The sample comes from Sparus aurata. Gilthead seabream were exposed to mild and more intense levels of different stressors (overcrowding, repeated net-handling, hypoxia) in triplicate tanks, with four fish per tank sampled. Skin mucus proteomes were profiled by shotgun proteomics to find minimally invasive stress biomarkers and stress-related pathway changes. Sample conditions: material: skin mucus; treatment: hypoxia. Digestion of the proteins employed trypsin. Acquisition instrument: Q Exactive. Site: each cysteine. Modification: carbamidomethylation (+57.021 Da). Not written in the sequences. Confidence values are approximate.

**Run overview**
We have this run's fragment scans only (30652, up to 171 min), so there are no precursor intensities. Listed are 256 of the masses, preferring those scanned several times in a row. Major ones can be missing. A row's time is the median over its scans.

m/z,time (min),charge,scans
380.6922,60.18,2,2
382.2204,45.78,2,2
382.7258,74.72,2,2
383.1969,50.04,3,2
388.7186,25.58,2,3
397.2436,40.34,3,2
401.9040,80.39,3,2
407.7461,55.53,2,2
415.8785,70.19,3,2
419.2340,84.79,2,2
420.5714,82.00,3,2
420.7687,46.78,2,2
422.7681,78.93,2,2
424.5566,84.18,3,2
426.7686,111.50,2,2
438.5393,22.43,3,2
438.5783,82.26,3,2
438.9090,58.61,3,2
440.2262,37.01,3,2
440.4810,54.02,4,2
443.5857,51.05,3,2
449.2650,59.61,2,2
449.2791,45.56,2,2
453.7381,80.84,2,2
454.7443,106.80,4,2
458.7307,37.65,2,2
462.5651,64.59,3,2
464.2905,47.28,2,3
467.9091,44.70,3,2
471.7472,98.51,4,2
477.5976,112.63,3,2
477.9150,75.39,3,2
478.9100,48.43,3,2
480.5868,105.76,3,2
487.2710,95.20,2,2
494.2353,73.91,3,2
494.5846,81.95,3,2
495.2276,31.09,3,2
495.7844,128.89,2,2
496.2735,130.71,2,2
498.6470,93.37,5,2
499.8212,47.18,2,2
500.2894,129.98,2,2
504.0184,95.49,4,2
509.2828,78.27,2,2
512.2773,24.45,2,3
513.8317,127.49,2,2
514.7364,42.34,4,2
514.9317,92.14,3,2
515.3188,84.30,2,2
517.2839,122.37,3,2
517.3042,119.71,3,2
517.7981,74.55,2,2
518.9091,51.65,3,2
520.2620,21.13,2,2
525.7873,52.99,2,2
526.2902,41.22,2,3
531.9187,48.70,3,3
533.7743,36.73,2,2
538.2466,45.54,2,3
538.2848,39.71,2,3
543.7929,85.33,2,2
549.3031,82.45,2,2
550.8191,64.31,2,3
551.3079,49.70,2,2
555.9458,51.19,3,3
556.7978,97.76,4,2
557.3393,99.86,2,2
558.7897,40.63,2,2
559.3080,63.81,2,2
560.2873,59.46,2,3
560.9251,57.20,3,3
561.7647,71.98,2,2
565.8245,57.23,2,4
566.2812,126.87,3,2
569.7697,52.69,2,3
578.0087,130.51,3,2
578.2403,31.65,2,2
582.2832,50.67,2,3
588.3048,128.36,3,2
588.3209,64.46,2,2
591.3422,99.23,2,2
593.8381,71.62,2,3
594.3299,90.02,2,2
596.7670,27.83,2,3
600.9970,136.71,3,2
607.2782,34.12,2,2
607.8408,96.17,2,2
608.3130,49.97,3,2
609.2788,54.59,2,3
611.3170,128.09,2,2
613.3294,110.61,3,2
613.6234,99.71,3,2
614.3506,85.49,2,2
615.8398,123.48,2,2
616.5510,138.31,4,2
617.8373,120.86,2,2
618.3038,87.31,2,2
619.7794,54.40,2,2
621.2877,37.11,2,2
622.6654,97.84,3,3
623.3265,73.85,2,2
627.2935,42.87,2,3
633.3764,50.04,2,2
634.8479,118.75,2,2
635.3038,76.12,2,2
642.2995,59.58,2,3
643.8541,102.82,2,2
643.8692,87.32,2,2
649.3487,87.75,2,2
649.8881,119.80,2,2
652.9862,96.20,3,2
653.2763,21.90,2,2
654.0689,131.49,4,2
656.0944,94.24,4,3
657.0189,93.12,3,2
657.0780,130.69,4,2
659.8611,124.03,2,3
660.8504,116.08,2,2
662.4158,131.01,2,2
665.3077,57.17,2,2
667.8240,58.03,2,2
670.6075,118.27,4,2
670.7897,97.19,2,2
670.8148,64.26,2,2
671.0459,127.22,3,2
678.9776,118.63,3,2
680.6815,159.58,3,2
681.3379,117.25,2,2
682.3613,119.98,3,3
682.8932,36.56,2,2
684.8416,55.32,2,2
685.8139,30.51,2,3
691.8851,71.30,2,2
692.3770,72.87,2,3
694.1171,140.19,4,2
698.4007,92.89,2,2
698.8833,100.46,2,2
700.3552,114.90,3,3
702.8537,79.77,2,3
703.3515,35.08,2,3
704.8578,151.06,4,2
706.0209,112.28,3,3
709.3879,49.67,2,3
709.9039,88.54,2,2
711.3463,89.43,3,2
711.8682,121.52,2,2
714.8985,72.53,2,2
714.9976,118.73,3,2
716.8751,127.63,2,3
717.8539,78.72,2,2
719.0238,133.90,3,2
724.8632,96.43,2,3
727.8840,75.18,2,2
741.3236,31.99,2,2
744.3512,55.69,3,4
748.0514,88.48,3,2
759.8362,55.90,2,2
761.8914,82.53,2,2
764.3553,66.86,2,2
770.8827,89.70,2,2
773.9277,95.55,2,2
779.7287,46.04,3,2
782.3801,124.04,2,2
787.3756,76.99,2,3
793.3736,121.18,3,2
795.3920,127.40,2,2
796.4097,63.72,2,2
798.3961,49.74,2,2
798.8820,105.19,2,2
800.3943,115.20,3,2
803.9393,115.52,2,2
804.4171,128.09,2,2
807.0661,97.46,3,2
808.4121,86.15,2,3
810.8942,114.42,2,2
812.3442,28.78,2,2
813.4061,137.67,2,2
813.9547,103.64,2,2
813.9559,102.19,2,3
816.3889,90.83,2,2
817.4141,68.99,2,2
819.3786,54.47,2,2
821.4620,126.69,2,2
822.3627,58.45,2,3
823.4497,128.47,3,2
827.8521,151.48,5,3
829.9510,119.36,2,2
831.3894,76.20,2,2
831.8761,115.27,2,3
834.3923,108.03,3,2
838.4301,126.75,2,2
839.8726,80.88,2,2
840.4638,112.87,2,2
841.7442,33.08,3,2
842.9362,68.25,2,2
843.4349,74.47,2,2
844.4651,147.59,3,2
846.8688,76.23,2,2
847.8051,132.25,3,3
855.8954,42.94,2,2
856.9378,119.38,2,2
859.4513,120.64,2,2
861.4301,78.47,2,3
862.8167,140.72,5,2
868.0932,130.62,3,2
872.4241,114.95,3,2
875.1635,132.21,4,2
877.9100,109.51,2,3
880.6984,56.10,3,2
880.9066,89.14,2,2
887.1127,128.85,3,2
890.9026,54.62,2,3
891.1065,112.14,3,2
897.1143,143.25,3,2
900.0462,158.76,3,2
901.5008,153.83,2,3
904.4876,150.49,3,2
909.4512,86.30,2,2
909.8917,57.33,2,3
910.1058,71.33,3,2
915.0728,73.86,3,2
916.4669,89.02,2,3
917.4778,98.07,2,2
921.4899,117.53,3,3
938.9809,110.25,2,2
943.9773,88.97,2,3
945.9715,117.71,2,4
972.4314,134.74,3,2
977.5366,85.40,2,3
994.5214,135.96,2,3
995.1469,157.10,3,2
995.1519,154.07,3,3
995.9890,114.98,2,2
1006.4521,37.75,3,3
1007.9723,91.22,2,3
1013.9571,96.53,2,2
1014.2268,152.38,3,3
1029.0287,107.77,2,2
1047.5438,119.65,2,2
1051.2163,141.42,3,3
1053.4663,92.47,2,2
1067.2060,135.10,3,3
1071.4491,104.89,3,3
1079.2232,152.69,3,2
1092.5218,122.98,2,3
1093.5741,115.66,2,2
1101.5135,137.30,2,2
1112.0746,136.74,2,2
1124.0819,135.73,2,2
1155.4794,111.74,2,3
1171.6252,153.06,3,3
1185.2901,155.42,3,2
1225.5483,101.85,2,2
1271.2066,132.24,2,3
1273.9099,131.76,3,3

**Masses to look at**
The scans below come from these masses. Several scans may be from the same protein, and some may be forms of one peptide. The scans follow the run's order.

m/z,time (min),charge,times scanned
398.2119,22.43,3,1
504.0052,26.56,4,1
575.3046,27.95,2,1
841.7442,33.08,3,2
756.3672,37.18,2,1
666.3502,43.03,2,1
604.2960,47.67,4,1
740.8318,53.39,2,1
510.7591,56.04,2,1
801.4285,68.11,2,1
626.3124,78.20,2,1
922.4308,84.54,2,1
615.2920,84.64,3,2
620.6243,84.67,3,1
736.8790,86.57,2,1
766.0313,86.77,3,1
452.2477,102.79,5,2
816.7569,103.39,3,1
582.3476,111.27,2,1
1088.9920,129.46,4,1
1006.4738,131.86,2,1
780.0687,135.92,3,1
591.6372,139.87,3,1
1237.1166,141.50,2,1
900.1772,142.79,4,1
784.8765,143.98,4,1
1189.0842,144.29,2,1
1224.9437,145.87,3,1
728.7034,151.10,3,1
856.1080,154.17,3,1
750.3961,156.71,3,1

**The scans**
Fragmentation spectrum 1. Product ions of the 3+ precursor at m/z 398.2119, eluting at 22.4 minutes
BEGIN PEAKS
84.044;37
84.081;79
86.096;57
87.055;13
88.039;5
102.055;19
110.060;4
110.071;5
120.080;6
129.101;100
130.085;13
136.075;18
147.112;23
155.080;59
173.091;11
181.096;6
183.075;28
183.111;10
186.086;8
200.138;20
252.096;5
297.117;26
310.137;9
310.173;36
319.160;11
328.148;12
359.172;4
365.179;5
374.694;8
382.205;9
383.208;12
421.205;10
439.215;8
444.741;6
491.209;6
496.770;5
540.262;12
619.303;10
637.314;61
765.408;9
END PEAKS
Fragment ions: 147.112 (y1 +K) | 310.173 (y2 +Y) | 439.215 (y3 +E) | 540.262 (y4 +T) | 637.314 (y5 +P) | 319.160 (y5^2) | 765.408 (y6 +K) | 383.208 (y6^2) | 496.770 (y8^2 +NI) | 129.101 (y1-H2O) | 130.085 (y1-NH3) | 421.205 (y3-H2O) | 619.303 (y5-H2O) | 374.694 (y6-NH3^2) | 183.075 (b2-H2O) | 297.117 (b3-H2O) | 102.055 (a1) | 173.091 (a2) | 186.086 (AN internal) | 310.137 (PTE-H2O internal) | 328.148 (PTE internal) | 491.209 (PTEY internal) | 84.044 (immonium E-H2O) | 84.081 (immonium K-NH3) | 86.096 (immonium L/I) | 87.055 (immonium N) | 136.075 (immonium Y)
Suggested sequence: EANIKPTEYK 99%

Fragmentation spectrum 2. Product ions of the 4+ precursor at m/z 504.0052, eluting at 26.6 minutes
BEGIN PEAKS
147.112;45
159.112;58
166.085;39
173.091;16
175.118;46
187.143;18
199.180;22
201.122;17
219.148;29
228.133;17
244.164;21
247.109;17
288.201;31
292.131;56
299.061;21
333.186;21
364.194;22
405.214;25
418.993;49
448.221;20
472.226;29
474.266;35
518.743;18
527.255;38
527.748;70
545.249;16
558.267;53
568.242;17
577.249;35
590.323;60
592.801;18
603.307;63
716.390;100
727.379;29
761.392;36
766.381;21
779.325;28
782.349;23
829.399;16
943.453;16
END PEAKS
Fragment ions: 175.118 (y1 +R) | 333.186 (y3 +SA) | 590.323 (y6 +SGI) | 727.379 (y7 +H) | 364.194 (y7^2) | 943.453 (y9 +TD) | 472.226 (y9^2) | 592.801 (y11^2 +IQ) | 829.399 (b7) | 527.748 (y10-NH3^2)
Suggested sequence: IKEEQSNIQTDHSGISAR 90%

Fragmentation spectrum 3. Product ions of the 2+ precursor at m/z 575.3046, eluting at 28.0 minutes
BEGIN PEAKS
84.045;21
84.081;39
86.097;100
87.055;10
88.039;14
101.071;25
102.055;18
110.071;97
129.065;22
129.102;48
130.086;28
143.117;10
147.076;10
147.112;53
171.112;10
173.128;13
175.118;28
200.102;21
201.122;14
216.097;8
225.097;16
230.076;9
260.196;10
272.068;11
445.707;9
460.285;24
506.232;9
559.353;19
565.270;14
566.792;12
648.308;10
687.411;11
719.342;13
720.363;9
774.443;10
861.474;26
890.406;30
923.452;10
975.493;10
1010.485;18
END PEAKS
Fragment ions: 147.112 (y1 +K) | 260.196 (y2 +I) | 506.232 (b4) | 648.308 (b6 +AA) | 719.342 (b7 +A) | 890.406 (b9 +NG) | 445.707 (b9^2) | 129.102 (y1-H2O) | 130.086 (y1-NH3) | 975.493 (y10-H2O) | 566.792 (parent-NH3^2) | 84.081 (immonium K-NH3) | 86.097 (immonium L/I) | 87.055 (immonium N) | 88.039 (immonium D)
Suggested sequence: RFSDAAANGIK 99%
Probable second peptide in the scan: ECSSQVTALR (2+, m/z 575.78): 175.118 (y1) | 460.285 (y4) | 559.353 (y5) | 687.411 (y6) | 774.443 (y7) | 861.474 (y8)

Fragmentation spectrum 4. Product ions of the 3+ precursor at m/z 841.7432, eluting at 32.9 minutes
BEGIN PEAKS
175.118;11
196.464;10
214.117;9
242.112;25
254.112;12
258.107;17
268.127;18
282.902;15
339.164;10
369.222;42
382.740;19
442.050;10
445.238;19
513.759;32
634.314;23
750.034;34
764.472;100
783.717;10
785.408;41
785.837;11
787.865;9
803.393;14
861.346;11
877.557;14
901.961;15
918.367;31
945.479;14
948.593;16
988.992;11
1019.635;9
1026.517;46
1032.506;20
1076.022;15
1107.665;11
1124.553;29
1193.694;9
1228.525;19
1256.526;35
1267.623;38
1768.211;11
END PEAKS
Fragment ions: 175.118 (y1 +R) | 369.222 (y3 +PP) | 764.472 (y7) | 382.740 (y7^2) | 877.557 (y8 +L) | 948.593 (y9 +A) | 1019.635 (y10 +A) | 1193.694 (y12 +SS) | 901.961 (y19^2) | 945.479 (y20^2 +S) | 988.992 (y21^2 +S) | 1032.506 (y22^2 +S) | 1076.022 (y23^2 +S) | 1124.553 (y24^2 +P) | 750.034 (y24^3) | 783.717 (y25^3 +T) | 258.107 (b3-H2O)
Suggested sequence: SSTPSSSSSSSSSSSSSAALPVAKPPR 99%

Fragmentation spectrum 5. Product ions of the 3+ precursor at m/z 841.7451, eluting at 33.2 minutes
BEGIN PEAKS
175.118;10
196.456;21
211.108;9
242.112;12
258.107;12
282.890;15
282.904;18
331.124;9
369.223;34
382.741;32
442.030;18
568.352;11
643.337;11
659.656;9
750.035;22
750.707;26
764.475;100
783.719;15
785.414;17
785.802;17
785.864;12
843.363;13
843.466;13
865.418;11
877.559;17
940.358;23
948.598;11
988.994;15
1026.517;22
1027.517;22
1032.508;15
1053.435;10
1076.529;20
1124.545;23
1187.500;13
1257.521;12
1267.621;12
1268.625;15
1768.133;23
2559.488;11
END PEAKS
The same precursor as scan 4 and at about the same time. Shared peaks include scan 4's y7^2, y8, y9, y21^2, y22^2, y24^2, y24^3 and y25^3.
Fragment ions: 175.118 (y1 +R) | 369.223 (y3 +PP) | 568.352 (y5 +AK) | 764.475 (y7 +PV) | 382.741 (y7^2) | 877.559 (y8 +L) | 948.598 (y9 +A) | 988.994 (y21^2) | 1032.508 (y22^2 +S) | 1124.545 (y24^2 +PS) | 750.035 (y24^3) | 783.719 (y25^3 +T) | 258.107 (b3-H2O)
Suggested sequence: SSTPSSSSSSSSSSSSSAALPVAKPPR 90%

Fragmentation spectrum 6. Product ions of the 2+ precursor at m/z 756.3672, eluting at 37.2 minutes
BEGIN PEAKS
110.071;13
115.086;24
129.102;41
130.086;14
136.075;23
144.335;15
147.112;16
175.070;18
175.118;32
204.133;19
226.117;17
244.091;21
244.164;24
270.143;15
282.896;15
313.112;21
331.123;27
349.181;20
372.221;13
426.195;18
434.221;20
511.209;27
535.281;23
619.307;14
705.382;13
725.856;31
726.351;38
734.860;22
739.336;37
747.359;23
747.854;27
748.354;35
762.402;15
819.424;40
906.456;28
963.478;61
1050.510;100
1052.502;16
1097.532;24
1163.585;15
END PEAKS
Fragment ions: 175.118 (y1 +R) | 349.181 (y3 +SS) | 535.281 (y5 +SV) | 705.382 (y7 +GL) | 762.402 (y8 +G) | 819.424 (y9 +G) | 906.456 (y10 +S) | 963.478 (y11 +G) | 1050.510 (y12 +S) | 1163.585 (y13 +L) | 175.070 (b2 +SS) | 244.091 (b3-H2O) | 331.123 (b4-H2O) | 747.359 (parent-H2O^2) | 747.854 (parent-NH3^2) | 748.354 (parent-NH3^2 M+1)
Suggested sequence: SSSSLSGSGGGLSVSSR 99%

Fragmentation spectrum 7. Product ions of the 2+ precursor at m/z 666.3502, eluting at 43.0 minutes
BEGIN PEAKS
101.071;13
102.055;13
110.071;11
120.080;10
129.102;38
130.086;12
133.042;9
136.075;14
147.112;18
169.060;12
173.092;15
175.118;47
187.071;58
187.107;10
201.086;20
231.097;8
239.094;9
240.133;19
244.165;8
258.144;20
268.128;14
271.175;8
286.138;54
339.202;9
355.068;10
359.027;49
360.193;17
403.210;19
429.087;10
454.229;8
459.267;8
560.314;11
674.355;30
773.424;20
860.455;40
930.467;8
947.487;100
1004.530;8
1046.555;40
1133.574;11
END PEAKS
Fragment ions: 175.118 (y1 +R) | 459.267 (y4 +VAN) | 560.314 (y5 +T) | 674.355 (y6 +N) | 773.424 (y7 +V) | 860.455 (y8 +S) | 947.487 (y9 +S) | 1046.555 (y10 +V) | 187.071 (b2 +EG) | 286.138 (b3 +V) | 930.467 (y9-NH3) | 169.060 (b2-H2O) | 268.128 (b3-H2O) | 454.229 (b5-H2O) | 102.055 (a1) | 258.144 (a3) | 187.107 (VS internal)
Suggested sequence: EGVVSSVNTVANR 99%

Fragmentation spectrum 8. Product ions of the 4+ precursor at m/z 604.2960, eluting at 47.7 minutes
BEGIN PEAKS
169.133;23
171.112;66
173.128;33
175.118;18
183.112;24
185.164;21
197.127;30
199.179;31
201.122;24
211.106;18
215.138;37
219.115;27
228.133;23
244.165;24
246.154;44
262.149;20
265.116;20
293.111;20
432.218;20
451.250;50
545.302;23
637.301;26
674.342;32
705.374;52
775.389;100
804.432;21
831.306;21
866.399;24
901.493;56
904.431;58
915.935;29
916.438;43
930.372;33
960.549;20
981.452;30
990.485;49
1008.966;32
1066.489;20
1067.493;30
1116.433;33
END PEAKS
Fragment ions: 705.374 (y6) | 901.493 (y8 +PV) | 451.250 (y8^2) | 866.399 (y15^2) | 915.935 (y16^2 +V) | 1008.966 (y18^2 +GE) | 171.112 (b2 +AV) | 916.438 (y16^2 M+1)
Suggested sequence: AVLNGEVEDRDEADPVEETAKK 90%

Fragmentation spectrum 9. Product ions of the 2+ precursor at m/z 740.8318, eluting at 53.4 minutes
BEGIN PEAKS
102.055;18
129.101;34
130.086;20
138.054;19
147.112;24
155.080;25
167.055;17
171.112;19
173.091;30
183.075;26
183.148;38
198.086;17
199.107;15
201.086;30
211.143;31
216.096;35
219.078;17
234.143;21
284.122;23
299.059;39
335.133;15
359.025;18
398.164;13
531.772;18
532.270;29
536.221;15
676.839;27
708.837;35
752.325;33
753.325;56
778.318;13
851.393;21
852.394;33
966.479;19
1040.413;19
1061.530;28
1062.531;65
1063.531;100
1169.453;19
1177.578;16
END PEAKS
Fragment ions: 536.221 (y5) | 778.318 (y7 +NQ) | 1040.413 (y9 +DF) | 1169.453 (y10 +E) | 199.107 (b2 +TP) | 171.112 (a2) | 102.055 (immonium E)
Suggested sequence: TPLEDFNQGGSCR 90%

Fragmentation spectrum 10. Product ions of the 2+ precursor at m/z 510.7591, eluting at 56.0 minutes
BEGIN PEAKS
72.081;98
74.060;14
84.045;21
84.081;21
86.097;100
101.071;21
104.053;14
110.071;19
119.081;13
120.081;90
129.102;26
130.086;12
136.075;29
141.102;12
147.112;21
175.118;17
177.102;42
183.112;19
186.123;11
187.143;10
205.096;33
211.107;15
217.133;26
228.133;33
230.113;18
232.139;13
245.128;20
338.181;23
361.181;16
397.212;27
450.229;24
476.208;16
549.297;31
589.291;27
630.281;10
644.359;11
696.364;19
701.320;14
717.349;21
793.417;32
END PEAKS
Fragment ions: 175.118 (y1 +R) | 232.139 (y2 +G) | 361.181 (y3 +E) | 476.208 (y4 +D) | 589.291 (y5 +L) | 717.349 (y6 +Q) | 205.096 (b2 +GF) | 177.102 (a2) | 72.081 (immonium V) | 84.045 (immonium E-H2O) | 86.097 (immonium L/I) | 101.071 (immonium Q) | 120.081 (immonium F)
Suggested sequence: GFVQLDEGR 99%
Probable second peptide in the scan: LNPFVTSSR (2+, m/z 510.78): 228.133 (b2) | 450.229 (y4) | 549.297 (y5) | 696.364 (y6) | 793.417 (y7)

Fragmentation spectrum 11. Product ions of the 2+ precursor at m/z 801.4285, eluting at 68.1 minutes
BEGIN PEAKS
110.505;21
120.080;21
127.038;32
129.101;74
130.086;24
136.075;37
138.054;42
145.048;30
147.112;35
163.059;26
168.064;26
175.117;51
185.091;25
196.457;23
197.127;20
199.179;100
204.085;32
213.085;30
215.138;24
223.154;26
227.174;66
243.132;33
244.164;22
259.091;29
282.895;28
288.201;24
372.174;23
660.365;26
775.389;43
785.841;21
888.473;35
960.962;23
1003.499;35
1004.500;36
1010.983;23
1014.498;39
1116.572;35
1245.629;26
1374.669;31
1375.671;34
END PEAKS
Fragment ions: 147.112 (y1 +K) | 660.365 (y5) | 775.389 (y6 +D) | 888.473 (y7 +L) | 1003.499 (y8 +D) | 1116.572 (y9 +L) | 1245.629 (y10 +E) | 1374.669 (y11 +E) | 227.174 (b2 +IL) | 129.101 (y1-H2O) | 130.086 (y1-NH3) | 199.179 (a2) | 372.174 (LEE internal) | 1004.500 (y8 M+1) | 1375.671 (y11 M+1)
Suggested sequence: ILEELDLDEQQKK isolated at M+1 99%

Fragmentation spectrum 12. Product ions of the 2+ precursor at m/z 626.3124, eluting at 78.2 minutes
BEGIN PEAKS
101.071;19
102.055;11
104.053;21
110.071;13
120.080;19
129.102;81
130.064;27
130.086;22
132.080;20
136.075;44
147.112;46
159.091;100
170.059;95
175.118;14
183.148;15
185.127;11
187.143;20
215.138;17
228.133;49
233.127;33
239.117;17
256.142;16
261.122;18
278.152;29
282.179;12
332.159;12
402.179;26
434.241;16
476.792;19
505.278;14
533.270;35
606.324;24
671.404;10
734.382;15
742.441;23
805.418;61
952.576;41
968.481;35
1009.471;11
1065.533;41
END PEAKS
Fragment ions: 147.112 (y1 +K) | 278.152 (y2 +M) | 434.241 (y4 +GV) | 505.278 (y5 +A) | 606.324 (y6 +T) | 734.382 (y7 +Q) | 805.418 (y8 +A) | 968.481 (y9 +Y) | 1065.533 (y10 +P) | 533.270 (y10^2) | 129.102 (y1-H2O) | 130.086 (y1-NH3) | 261.122 (y2-NH3) | 256.142 (a2) | 332.159 (PYA internal) | 101.071 (immonium Q) | 104.053 (immonium M) | 136.075 (immonium Y) | 159.091 (immonium W)
Suggested sequence: WPYAQTAGVMK 99%
Probable second peptide in the scan: AGVAPLAVAVTGPK (2+, m/z 625.88): 228.133 (b3) | 671.404 (y7) | 742.441 (y8) | 952.576 (y10)

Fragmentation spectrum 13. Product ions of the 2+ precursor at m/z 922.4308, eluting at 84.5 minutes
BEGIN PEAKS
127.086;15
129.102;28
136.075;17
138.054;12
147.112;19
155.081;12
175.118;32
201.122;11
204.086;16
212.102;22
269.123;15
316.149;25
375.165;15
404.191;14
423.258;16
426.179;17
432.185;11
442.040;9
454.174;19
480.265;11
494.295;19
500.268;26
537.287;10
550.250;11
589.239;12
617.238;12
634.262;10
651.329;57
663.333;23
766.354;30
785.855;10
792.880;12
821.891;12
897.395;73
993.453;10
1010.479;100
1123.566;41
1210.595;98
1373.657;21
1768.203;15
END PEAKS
Fragment ions: 175.118 (y1 +R) | 480.265 (y4 +PAH) | 537.287 (y5 +G) | 651.329 (y6 +N) | 766.354 (y7 +D) | 897.395 (y8 +M) | 1010.479 (y9 +I) | 1123.566 (y10 +I) | 1210.595 (y11 +S) | 1373.657 (y12 +Y) | 792.880 (y14^2 +PN) | 634.262 (b6) | 993.453 (y9-NH3) | 454.174 (b5-NH3) | 617.238 (b6-NH3) | 127.086 (GP-CO internal) | 155.081 (GP internal) | 201.122 (SI internal) | 212.102 (PN internal) | 269.123 (GPN internal) | 375.165 (PNY internal) | 432.185 (GPNY internal) | 136.075 (immonium Y)
Suggested sequence: AMGPNYSIIMDNGPAHR 99%

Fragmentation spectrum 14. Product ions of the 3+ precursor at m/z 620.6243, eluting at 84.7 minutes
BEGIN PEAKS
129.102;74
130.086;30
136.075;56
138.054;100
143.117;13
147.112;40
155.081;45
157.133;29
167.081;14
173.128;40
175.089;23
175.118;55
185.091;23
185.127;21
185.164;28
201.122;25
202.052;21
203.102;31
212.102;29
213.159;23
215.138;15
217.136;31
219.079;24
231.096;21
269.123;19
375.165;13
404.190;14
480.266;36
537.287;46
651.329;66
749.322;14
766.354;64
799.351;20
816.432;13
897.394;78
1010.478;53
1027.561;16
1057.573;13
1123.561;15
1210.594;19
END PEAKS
Compared with scan 13, the neutral mass is about 16.00 Da heavier. Recurring here: that scan's y4, y5, y6, y7, y8, y9, y10 and y11.
Fragment ions: 175.118 (y1 +R) | 480.266 (y4 +PAH) | 537.287 (y5 +G) | 651.329 (y6 +N) | 766.354 (y7 +D) | 897.394 (y8 +M) | 1010.478 (y9 +I) | 1123.561 (y10 +I) | 1210.594 (y11 +S) | 219.079 (b2 +AM[+15.9949]) | 749.322 (y7-NH3) | 375.165 (y7-NH3^2) | 155.081 (b2-CH4SO) | 212.102 (b3-CH4SO) | 173.128 (SI-CO internal) | 201.122 (SI internal) | 269.123 (GPN internal) | 136.075 (immonium Y)
Suggested sequence: AM[+15.9949]GPNYSIIMDNGPAHR 99%

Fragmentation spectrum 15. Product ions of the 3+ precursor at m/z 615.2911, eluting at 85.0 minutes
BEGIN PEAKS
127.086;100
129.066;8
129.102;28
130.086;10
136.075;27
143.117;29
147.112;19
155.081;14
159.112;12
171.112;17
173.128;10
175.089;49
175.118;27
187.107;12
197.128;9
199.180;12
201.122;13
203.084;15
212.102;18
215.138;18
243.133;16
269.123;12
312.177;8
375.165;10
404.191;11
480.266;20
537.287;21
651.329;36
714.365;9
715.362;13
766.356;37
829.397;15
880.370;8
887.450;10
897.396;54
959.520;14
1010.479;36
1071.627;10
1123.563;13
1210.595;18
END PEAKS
The same neutral mass as scan 13, in a different charge state and at about the same time. Shared peaks include that scan's y4, y5, y6, y7, y8, y9, y10 and y11.
Fragment ions: 175.118 (y1 +R) | 312.177 (y2 +H) | 480.266 (y4 +PA) | 537.287 (y5 +G) | 651.329 (y6 +N) | 766.356 (y7 +D) | 897.396 (y8 +M) | 1010.479 (y9 +I) | 1123.563 (y10 +I) | 1210.595 (y11 +S) | 203.084 (b2 +AM) | 375.165 (y7-NH3^2) | 880.370 (y8-NH3) | 175.089 (a2) | 127.086 (GP-CO internal) | 155.081 (GP internal) | 173.128 (SI-CO internal) | 201.122 (SI internal) | 212.102 (PN internal) | 269.123 (GPN internal) | 136.075 (immonium Y)
Suggested sequence: AMGPNYSIIMDNGPAHR 99%

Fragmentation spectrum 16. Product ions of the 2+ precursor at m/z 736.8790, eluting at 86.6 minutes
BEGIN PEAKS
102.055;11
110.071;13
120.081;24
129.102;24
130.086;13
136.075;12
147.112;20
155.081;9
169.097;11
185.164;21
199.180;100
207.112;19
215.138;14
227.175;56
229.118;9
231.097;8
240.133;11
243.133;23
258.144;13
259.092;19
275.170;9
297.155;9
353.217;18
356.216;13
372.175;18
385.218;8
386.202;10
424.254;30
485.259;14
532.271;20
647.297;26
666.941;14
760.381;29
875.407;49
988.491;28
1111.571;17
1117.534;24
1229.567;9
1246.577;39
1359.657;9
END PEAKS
Fragment ions: 147.112 (y1 +K) | 275.170 (y2 +Q) | 532.271 (y4 +EQ) | 647.297 (y5 +D) | 760.381 (y6 +L) | 875.407 (y7 +D) | 988.491 (y8 +L) | 1117.534 (y9 +E) | 1246.577 (y10 +E) | 1359.657 (y11 +L) | 227.175 (b2 +IL) | 356.216 (b3 +E) | 485.259 (b4 +E) | 129.102 (y1-H2O) | 130.086 (y1-NH3) | 258.144 (y2-NH3) | 385.218 (y3-H2O) | 386.202 (y3-NH3) | 199.180 (a2) | 215.138 (LE-CO internal) | 229.118 (LD internal) | 231.097 (EE-CO internal) | 243.133 (LE internal) | 259.092 (EE internal) | 372.175 (LEE internal) | 102.055 (immonium E)
Suggested sequence: ILEELDLDEQQK 99%

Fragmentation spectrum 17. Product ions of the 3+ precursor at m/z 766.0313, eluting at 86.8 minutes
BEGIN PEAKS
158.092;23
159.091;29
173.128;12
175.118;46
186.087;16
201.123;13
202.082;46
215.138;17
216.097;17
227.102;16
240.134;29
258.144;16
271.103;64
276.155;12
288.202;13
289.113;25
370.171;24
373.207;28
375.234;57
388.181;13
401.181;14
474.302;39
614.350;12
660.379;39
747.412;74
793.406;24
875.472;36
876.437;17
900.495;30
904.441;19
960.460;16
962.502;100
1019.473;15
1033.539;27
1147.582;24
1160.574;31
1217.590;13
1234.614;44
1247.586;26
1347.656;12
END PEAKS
Fragment ions: 175.118 (y1 +R) | 288.202 (y2 +L) | 375.234 (y3 +S) | 474.302 (y4 +V) | 660.379 (y5 +W) | 747.412 (y6 +S) | 875.472 (y7 +Q) | 962.502 (y8 +S) | 1033.539 (y9 +A) | 1147.582 (y10 +N) | 1234.614 (y11 +S) | 202.082 (b2 +SN) | 289.113 (b3 +S) | 388.181 (b4 +V) | 158.092 (y1-NH3) | 1217.590 (y11-NH3) | 271.103 (b3-H2O) | 370.171 (b4-H2O) | 173.128 (SL-CO internal) | 186.087 (NA internal) | 201.123 (SL internal) | 216.097 (SQ internal) | 159.091 (immonium W)
Suggested sequence: SNSVSSQEGSVSNASQSWVSLR 99%

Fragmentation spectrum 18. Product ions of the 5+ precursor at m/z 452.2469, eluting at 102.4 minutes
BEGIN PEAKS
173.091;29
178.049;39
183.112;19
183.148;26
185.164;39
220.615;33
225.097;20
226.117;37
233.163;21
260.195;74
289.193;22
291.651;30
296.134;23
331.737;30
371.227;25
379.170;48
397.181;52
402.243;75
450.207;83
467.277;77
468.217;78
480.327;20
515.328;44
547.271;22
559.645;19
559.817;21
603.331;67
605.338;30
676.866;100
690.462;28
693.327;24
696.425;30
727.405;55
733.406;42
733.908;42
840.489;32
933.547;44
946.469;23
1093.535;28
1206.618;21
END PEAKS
Fragment ions: 260.195 (y2 +LK) | 696.425 (y6) | 559.817 (y9^2 +HRE) | 603.331 (y10^2 +S) | 676.866 (y11^2 +F) | 733.406 (y12^2 +L) | 296.134 (b3 +ASH) | 397.181 (b4 +T) | 468.217 (b5 +A) | 693.327 (b7 +PQ) | 371.227 (y3-H2O) | 379.170 (b4-H2O) | 450.207 (b5-H2O) | 173.091 (TA internal) | 225.097 (SH internal) | 226.117 (PQ internal) | 733.908 (y12^2 M+1)
Suggested sequence: ASHTAPQVLFSHREPPLELK 99%

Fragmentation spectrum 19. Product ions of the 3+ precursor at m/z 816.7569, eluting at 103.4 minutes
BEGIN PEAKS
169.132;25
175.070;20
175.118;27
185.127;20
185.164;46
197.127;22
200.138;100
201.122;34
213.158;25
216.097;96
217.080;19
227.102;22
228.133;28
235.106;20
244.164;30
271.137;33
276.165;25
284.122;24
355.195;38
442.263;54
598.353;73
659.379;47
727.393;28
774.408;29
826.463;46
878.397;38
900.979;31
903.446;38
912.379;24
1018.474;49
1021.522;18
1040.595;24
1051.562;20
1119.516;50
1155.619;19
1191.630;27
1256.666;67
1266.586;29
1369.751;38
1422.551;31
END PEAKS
Fragment ions: nothing assigned
Suggested sequence: none found

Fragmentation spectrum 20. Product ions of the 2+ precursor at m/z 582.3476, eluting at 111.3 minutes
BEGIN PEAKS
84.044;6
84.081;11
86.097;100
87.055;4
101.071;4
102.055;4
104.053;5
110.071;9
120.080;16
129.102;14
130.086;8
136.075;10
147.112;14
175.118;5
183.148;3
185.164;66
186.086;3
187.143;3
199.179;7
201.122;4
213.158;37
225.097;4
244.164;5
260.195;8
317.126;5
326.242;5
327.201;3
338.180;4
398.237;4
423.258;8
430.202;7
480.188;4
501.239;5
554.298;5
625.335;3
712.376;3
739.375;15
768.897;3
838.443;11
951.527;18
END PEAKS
Fragment ions: 147.112 (y1 +K) | 260.195 (y2 +L) | 423.258 (y3 +Y) | 554.298 (y4 +M) | 625.335 (y5 +A) | 739.375 (y6 +N) | 838.443 (y7 +V) | 951.527 (y8 +L) | 213.158 (b2 +LV) | 326.242 (b3 +L) | 129.102 (y1-H2O) | 130.086 (y1-NH3) | 185.164 (a2) | 186.086 (NA internal) | 317.126 (NAM internal) | 327.201 (LVN internal) | 398.237 (LVNA internal) | 480.188 (NAMY internal) | 84.081 (immonium K-NH3) | 86.097 (immonium L/I) | 87.055 (immonium N) | 104.053 (immonium M) | 136.075 (immonium Y)
Suggested sequence: LVLVNAMYLK 99%

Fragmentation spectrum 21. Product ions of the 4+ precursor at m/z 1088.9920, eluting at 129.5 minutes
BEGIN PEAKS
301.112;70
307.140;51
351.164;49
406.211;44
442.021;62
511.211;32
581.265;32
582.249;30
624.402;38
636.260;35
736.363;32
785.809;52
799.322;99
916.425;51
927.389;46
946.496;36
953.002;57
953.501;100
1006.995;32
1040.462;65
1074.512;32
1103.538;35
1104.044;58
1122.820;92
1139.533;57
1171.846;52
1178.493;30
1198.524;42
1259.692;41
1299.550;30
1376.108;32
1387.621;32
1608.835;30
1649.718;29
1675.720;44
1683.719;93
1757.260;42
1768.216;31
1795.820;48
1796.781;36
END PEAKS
Fragment ions: 307.140 (y2 +CK) | 406.211 (y3 +V) | 636.260 (y5 +DD) | 799.322 (y6 +Y) | 927.389 (y7 +Q) | 1040.462 (y8 +L) | 1139.533 (y9 +V) | 1796.781 (y16) | 1376.108 (y24^2) | 1683.719 (y30^2) | 1122.820 (y30^3) | 1757.260 (y31^2 +F) | 1171.846 (y31^3) | 301.112 (b3 +ENG) | 511.211 (b5-NH3) | 581.265 (b6-H2O) | 582.249 (b6-NH3)
Suggested sequence: ENGLNAGLAFPTGCSLNHCAAHYTPN[+0.9840]AGDTTVLQYDDVCK 30% / ENGLNAGLAFPTGCSLN[+0.9840]HCAAHYTPNAGDTTVLQYDDVCK 25% / ENGLNAGLAFPTGCSLNHCAAHYTPNAGDTTVLQYDDVCK isolated at M+1 20%

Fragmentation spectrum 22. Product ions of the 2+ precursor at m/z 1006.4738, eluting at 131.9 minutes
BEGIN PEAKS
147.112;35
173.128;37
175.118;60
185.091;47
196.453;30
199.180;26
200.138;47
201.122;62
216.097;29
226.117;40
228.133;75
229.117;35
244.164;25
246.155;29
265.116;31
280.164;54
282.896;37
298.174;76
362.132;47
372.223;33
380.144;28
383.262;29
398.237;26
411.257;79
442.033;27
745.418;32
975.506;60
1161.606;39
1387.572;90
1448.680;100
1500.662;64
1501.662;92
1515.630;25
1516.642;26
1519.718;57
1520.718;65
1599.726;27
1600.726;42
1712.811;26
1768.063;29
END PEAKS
Fragment ions: 175.118 (y1 +R) | 246.155 (y2 +A) | 745.418 (y7) | 975.506 (y9 +TE) | 1161.606 (y11 +SV) | 1448.680 (y14 +GDD) | 1519.718 (y15 +A) | 380.144 (b3 +EYS) | 362.132 (b3-H2O) | 265.116 (a2) | 1520.718 (y15 M+1)
Suggested sequence: EYSLAGDDSVTEAVTDLAR 90%

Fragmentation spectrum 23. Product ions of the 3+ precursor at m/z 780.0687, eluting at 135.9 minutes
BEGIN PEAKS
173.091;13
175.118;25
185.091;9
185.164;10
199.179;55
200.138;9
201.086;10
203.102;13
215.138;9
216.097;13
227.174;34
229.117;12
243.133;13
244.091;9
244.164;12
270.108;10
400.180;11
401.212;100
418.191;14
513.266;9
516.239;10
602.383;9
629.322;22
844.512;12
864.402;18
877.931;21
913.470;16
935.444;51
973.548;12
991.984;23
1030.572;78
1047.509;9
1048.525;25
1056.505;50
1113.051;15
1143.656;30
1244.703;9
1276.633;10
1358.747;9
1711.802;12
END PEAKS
Fragment ions: 175.118 (y1 +R) | 401.212 (y3 +PE) | 516.239 (y4 +D) | 629.322 (y5 +L) | 913.470 (y8 +GNI) | 877.931 (y15^2) | 935.444 (y16^2 +D) | 991.984 (y17^2 +L) | 1056.505 (y18^2 +E) | 1113.051 (y19^2 +L) | 227.174 (b2 +IL) | 1047.509 (y18-H2O^2) | 199.179 (a2) | 215.138 (LE-CO internal) | 216.097 (DQ-CO internal) | 229.117 (LD internal) | 243.133 (LE internal) | 244.091 (DQ internal) | 400.180 (DGNI internal)
Suggested sequence: ILELDQVVRDEDGNILDPER 99%
Probable second peptide in the scan: TTNTLGEELTQLIK (2+, m/z 780.93): 203.102 (b2) | 418.191 (b4) | 602.383 (y5) | 844.512 (y7) | 973.548 (y8) | 1030.572 (y9) | 1143.656 (y10) | 1244.703 (y11) | 1358.747 (y12)

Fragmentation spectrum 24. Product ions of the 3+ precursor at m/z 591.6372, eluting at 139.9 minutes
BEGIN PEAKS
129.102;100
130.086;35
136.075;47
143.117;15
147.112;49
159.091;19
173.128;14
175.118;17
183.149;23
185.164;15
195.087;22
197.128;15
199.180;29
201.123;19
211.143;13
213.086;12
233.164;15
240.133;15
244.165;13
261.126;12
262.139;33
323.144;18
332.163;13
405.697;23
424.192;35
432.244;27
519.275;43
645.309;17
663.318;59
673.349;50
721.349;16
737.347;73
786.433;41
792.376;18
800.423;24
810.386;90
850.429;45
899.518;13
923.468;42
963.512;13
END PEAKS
Fragment ions: 147.112 (y1 +K) | 262.139 (y2 +D) | 432.244 (y4 +GL) | 519.275 (y5 +S) | 737.347 (y7 +M[+15.9949]A) | 850.429 (y8 +I) | 963.512 (y9 +L) | 195.087 (b2 +GH) | 323.144 (b3 +Q) | 424.192 (b4 +T) | 261.126 (b5^2 +P) | 663.318 (b7 +AA) | 332.163 (b7^2) | 810.386 (b8 +F) | 405.697 (b8^2) | 923.468 (b9 +L) | 129.102 (y1-H2O) | 130.086 (y1-NH3) | 673.349 (y7-CH4SO) | 786.433 (y8-CH4SO) | 899.518 (y9-CH4SO) | 645.309 (b7-H2O) | 792.376 (b8-H2O) | 240.133 (PAA internal)
Suggested sequence: GHQTPAAFLIM[+15.9949]ASGLDK 99%

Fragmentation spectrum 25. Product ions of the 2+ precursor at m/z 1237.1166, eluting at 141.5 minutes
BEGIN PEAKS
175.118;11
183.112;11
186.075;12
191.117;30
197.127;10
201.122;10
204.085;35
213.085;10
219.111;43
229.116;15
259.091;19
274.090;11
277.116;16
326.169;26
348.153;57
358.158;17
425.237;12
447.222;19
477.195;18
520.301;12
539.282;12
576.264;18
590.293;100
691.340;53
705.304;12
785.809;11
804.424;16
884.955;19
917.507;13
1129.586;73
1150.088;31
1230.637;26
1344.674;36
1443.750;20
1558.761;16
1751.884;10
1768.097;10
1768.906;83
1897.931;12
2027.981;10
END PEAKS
Fragment ions: 590.293 (y6) | 691.340 (y7 +T) | 804.424 (y8 +L) | 917.507 (y9 +L) | 1129.586 (y11 +PD) | 1230.637 (y12 +T) | 1344.674 (y13 +N) | 1443.750 (y14 +V) | 1558.761 (y15 +D) | 1768.906 (y17 +PL) | 884.955 (y17^2) | 1897.931 (y18 +E) | 219.111 (b2 +AF) | 348.153 (b3 +E) | 447.222 (b4 +V) | 576.264 (b5 +E) | 705.304 (b6 +E) | 1751.884 (y17-NH3) | 191.117 (a2) | 201.122 (EV-CO internal) | 213.085 (PD internal) | 229.116 (EV internal) | 259.091 (EE internal) | 277.116 (FE internal) | 326.169 (PLD internal) | 358.158 (EVE internal) | 425.237 (PLDV internal) | 539.282 (PLDVN internal)
Suggested sequence: AFEVEEPLDVNTPDLLTPTGGMK 99%

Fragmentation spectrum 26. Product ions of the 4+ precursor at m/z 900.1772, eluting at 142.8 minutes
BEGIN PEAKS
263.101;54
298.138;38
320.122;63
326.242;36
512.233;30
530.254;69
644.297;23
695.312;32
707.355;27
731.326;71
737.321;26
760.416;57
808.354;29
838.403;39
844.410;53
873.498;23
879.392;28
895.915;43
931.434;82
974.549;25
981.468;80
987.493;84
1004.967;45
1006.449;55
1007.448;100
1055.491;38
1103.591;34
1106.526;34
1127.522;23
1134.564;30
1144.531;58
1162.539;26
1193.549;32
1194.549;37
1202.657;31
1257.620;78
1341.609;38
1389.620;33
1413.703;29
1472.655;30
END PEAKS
Fragment ions: 530.254 (y5) | 644.297 (y6 +N) | 731.326 (y7 +S) | 844.410 (y8 +I) | 981.468 (y9 +H) | 1144.531 (y10 +Y) | 1257.620 (y11 +L) | 1413.703 (y13 +GV) | 707.355 (y13^2) | 838.403 (y15^2 +FD) | 895.915 (y16^2 +D) | 931.434 (y17^2 +A) | 1004.967 (y18^2 +F) | 1055.491 (y19^2 +T) | 1162.539 (y21^2 +DV) | 263.101 (b2 +FD) | 320.122 (b3 +G) | 1389.620 (b14) | 695.312 (b14^2) | 298.138 (PEA internal) | 512.233 (PEAVD internal)
Suggested sequence: FDGASNGTKPEAVDVTFADFDGVLYHISNPNGDK 99%

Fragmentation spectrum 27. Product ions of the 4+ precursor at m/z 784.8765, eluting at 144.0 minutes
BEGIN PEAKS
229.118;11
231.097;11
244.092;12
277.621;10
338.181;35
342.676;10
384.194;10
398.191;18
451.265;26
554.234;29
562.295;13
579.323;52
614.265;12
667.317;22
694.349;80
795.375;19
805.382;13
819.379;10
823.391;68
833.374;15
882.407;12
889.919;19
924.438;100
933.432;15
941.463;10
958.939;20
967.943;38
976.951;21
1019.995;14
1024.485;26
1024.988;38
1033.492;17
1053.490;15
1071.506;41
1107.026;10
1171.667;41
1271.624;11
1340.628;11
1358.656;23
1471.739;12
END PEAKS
Fragment ions: nothing assigned
Suggested sequence: no confident match

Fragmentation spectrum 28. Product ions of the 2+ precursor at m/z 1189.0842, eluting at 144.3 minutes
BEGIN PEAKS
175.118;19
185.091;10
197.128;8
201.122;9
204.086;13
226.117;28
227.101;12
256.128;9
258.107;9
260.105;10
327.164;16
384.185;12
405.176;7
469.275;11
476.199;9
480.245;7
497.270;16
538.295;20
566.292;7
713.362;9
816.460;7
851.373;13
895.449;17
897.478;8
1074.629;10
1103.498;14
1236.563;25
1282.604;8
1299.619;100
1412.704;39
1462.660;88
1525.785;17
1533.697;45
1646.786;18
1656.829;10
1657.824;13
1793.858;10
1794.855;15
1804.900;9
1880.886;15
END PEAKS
Fragment ions: 175.118 (y1 +R) | 538.295 (y4 +LYS) | 895.449 (y7 +LED) | 1236.563 (y10 +PED) | 1462.660 (y12 +PE) | 1533.697 (y13 +A) | 1646.786 (y14 +L) | 1793.858 (y15 +F) | 1880.886 (y16 +S) | 226.117 (b2 +PQ) | 327.164 (b3 +T) | 384.185 (b4 +G) | 497.270 (b5 +L) | 480.245 (b5-NH3) | 566.292 (b6-H2O) | 713.362 (b7-H2O) | 897.478 (b9-H2O) | 469.275 (a5) | 201.122 (LS internal) | 227.101 (PE internal) | 1794.855 (y15 M+1)
Suggested sequence: PQTGLSFLAPEPEDLEDLYSR 99%

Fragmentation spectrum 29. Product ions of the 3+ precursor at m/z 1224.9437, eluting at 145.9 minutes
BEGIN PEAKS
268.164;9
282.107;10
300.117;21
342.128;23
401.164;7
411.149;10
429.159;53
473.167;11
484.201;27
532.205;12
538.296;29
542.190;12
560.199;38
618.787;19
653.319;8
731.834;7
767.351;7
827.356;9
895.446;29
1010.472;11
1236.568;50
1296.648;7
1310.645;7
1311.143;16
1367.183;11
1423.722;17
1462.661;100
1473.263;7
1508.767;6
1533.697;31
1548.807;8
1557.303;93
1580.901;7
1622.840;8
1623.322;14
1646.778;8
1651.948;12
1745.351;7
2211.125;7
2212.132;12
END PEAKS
Relative to scan 28, this peptide measures about 1295.66 Da heavier. Recurring here: that scan's y4, y7, y10, y12, y13 and y14.
Fragment ions: 538.296 (y4) | 653.319 (y5 +D) | 895.446 (y7 +LE) | 1010.472 (y8 +D) | 1236.568 (y10 +PE) | 618.787 (y10^2) | 1462.661 (y12 +PE) | 731.834 (y12^2) | 1533.697 (y13 +A) | 767.351 (y13^2) | 1646.778 (y14 +L) | 1310.645 (y23^2) | 1367.183 (y24^2 +I) | 1423.722 (y25^2 +L) | 1473.263 (y26^2 +V) | 1508.767 (y27^2 +A) | 1557.303 (y28^2 +P) | 300.117 (b3 +SPD) | 429.159 (b4 +E) | 560.199 (b5 +M) | 827.356 (b8 +PAV) | 1296.648 (b12) | 2211.125 (b21) | 282.107 (b3-H2O) | 411.149 (b4-H2O) | 542.190 (b5-H2O) | 401.164 (a4) | 532.205 (a5) | 268.164 (PAV internal) | 342.128 (PDE internal) | 473.167 (PDEM internal) | 1311.143 (y23^2 M+1) | 2212.132 (b21 M+1)
Suggested sequence: SPDEMPAVLISRPQTGLSFLAPEPEDLEDLYSR 99%

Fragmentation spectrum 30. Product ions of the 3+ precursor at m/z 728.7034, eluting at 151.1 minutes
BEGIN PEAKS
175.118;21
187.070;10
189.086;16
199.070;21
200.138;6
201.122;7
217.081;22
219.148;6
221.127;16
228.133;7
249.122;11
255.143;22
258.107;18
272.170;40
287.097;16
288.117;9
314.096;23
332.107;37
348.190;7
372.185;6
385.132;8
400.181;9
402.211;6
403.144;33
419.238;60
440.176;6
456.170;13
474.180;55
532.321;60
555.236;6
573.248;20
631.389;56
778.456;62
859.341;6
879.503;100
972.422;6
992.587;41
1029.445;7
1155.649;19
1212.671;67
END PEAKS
Fragment ions: 175.118 (y1 +R) | 272.170 (y2 +P) | 419.238 (y3 +F) | 532.321 (y4 +L) | 631.389 (y5 +V) | 778.456 (y6 +F) | 879.503 (y7 +T) | 992.587 (y8 +I) | 1155.649 (y9 +Y) | 1212.671 (y10 +G) | 217.081 (b2 +DT) | 332.107 (b3 +D) | 403.144 (b4 +A) | 474.180 (b5 +A) | 573.248 (b6 +V) | 859.341 (b9 +GDN) | 972.422 (b10 +I) | 1029.445 (b11 +G) | 255.143 (y2-NH3) | 402.211 (y3-NH3) | 199.070 (b2-H2O) | 314.096 (b3-H2O) | 385.132 (b4-H2O) | 456.170 (b5-H2O) | 555.236 (b6-H2O) | 189.086 (a2) | 187.070 (DA internal) | 200.138 (NI-CO internal) | 221.127 (TF-CO internal) | 228.133 (NI internal) | 249.122 (TF internal) | 258.107 (DAA internal) | 287.097 (GDN internal) | 288.117 (TDA internal) | 348.190 (TFV internal) | 400.181 (GDNI internal)
Suggested sequence: DTDAAVGDNIGYITFVLFPR 99%

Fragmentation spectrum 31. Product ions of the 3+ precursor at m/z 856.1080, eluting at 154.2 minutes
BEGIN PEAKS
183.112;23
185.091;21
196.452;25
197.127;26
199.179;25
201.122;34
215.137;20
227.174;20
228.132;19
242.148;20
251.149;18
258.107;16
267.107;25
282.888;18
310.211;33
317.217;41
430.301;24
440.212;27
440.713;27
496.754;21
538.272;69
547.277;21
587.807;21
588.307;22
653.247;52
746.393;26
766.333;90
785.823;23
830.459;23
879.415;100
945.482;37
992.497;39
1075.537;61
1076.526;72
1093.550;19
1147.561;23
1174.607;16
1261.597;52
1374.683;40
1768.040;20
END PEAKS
Fragment ions: 317.217 (y3 +GIK) | 430.301 (y4 +I) | 830.459 (y8) | 945.482 (y9 +D) | 1076.526 (y10 +M) | 1147.561 (y11 +A) | 1261.597 (y12 +N) | 1374.683 (y13 +L) | 267.107 (b2 +HE) | 653.247 (b6) | 766.333 (b7 +I) | 879.415 (b8 +L) | 440.212 (b8^2) | 992.497 (b9 +I) | 496.754 (b9^2) | 1093.550 (b10 +T) | 547.277 (b10^2) | 1075.537 (b10-H2O) | 538.272 (b10-H2O^2) | 1174.607 (b11-H2O) | 587.807 (b11-H2O^2) | 183.112 (TV-H2O internal) | 197.127 (IT-H2O internal) | 199.179 (IL-CO internal) | 201.122 (TV internal) | 215.137 (IT internal) | 227.174 (IL internal) | 228.132 (LN internal) | 242.148 (AIG internal) | 258.107 (EAG internal) | 440.713 (b8^2 M+1) | 588.307 (b11-H2O^2 M+1)
Suggested sequence: HEAGEEILITVLNAMDEEAAIGIK 99%

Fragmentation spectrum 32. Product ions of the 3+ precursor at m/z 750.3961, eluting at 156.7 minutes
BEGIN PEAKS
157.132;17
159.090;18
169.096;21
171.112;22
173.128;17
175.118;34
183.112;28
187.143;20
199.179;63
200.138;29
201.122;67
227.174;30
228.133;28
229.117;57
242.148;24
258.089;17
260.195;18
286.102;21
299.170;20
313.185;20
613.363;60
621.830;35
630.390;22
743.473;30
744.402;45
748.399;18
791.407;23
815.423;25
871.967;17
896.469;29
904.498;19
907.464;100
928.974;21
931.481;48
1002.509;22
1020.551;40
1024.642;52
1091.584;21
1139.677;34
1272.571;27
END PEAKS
Fragment ions: 175.118 (y1 +R) | 613.363 (y5) | 744.402 (y6 +M) | 907.464 (y7 +Y) | 1020.551 (y8 +L) | 1091.584 (y9 +A) | 286.102 (b3-H2O) | 242.148 (VAA internal) | 313.185 (ALQ internal)
Suggested sequence: N[+0.9840]STMVAALGALQALYMPLEVR 60% / NSTMVAALGALQALYMPLEVR isolated at M+1 15% / NSTMVAALGALQ[+0.9840]ALYMPLEVR 5%

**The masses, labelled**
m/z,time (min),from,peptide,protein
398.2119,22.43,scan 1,EANIKPTEYK,Zgc:152830 (A0A671U9K6)
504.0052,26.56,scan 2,IKEEQSNIQTDHSGISAR,DOCK2
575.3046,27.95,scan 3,RFSDAAANGIK,Zgc:152830 (A0A671U9K6)
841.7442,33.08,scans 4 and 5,SSTPSSSSSSSSSSSSSAALPVAKPPR,Phosphatase and actin regulator 4 (A0A671UT62)
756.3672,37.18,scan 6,SSSSLSGSGGGLSVSSR,DOCK2
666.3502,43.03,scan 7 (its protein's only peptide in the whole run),EGVVSSVNTVANR,SNCG (rests on one peptide)
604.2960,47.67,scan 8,AVLNGEVEDRDEADPVEETAKK,METAP2
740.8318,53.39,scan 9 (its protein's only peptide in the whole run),TPLEDFNQGGSCR,MAP1S (rests on one peptide)
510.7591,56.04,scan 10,GFVQLDEGR,RARS1
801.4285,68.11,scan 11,ILEELDLDEQQKK isolated at M+1,map2k2b
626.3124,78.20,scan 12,WPYAQTAGVMK,si:ch211-153b23.5
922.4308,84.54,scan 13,AMGPNYSIIMDNGPAHR,Zgc:152830 (A0A671U9K6)
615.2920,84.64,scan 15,AMGPNYSIIMDNGPAHR,Zgc:152830 (A0A671U9K6)
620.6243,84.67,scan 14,AM[+15.9949]GPNYSIIMDNGPAHR,Zgc:152830 (A0A671U9K6)
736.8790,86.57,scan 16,ILEELDLDEQQK,map2k2b
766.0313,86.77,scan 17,SNSVSSQEGSVSNASQSWVSLR,TXNIP
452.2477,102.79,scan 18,ASHTAPQVLFSHREPPLELK,ARPC2
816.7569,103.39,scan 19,unknown,-
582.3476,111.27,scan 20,LVLVNAMYLK,Leukocyte elastase inhibitor (A0A671Z3M0)
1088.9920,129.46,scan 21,ENGLNAGLAFPTGCSLNHCAAHYTPN[+0.9840]AGDTTVLQYDDVCK (only a guess),"METAP2, if the peptide is right"
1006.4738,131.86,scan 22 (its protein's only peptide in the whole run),EYSLAGDDSVTEAVTDLAR,SGSM3 (rests on one peptide)
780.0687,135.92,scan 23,ILELDQVVRDEDGNILDPER,DOCK2
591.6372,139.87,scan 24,GHQTPAAFLIM[+15.9949]ASGLDK,Zgc:152830 (A0A671U9K6)
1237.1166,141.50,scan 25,AFEVEEPLDVNTPDLLTPTGGMK,TXNIP
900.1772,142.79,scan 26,FDGASNGTKPEAVDVTFADFDGVLYHISNPNGDK,ARPC2
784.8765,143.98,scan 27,unknown,-
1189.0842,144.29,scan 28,PQTGLSFLAPEPEDLEDLYSR,PSMC4
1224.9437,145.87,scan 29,SPDEMPAVLISRPQTGLSFLAPEPEDLEDLYSR,PSMC4
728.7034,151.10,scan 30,DTDAAVGDNIGYITFVLFPR,ARPC2
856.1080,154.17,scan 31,HEAGEEILITVLNAMDEEAAIGIK,EIF5A
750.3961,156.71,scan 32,N[+0.9840]STMVAALGALQALYMPLEVR (uncertain),"Zgc:152830 (A0A671U9K6), if the peptide is right"

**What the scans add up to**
- Scans 1, 3, 13, 14, 15 and 24: 4 peptides of Zgc:152830 (zgc:152830, A0A671U9K6). These scans cover residues 87-97, 140-149, 386-402 and 456-472 of its 517 residues. Scan 32 may belong here too.
- Scans 2, 6 and 23: 3 peptides of Dedicator of cytokinesis 2 (DOCK2, A0A671ULI5). These scans cover residues 159-178, 199-216 and 589-605 of its 1840 residues.
- Scans 11 and 16: 2 peptides of Dual specificity mitogen-activated protein kinase kinase 2 (map2k2b, A0A671X2R8). These scans cover residues 39-51 of its 399 residues.
- Scans 17 and 25: 2 peptides of Thioredoxin-interacting protein (TXNIP, A0A671WEV4). These scans cover residues 145-167 and 308-329 of its 396 residues.
- Scans 18, 26 and 30: 3 peptides of Arp2/3 complex 34 kDa subunit (ARPC2, A0A671WW86). These scans cover residues 19-52 and 191-230 of its 299 residues.
- Scans 28 and 29: 2 peptides of 26S proteasome regulatory subunit 6B (PSMC4, A0A671Y2M8). These scans cover residues 10-42 of its 417 residues.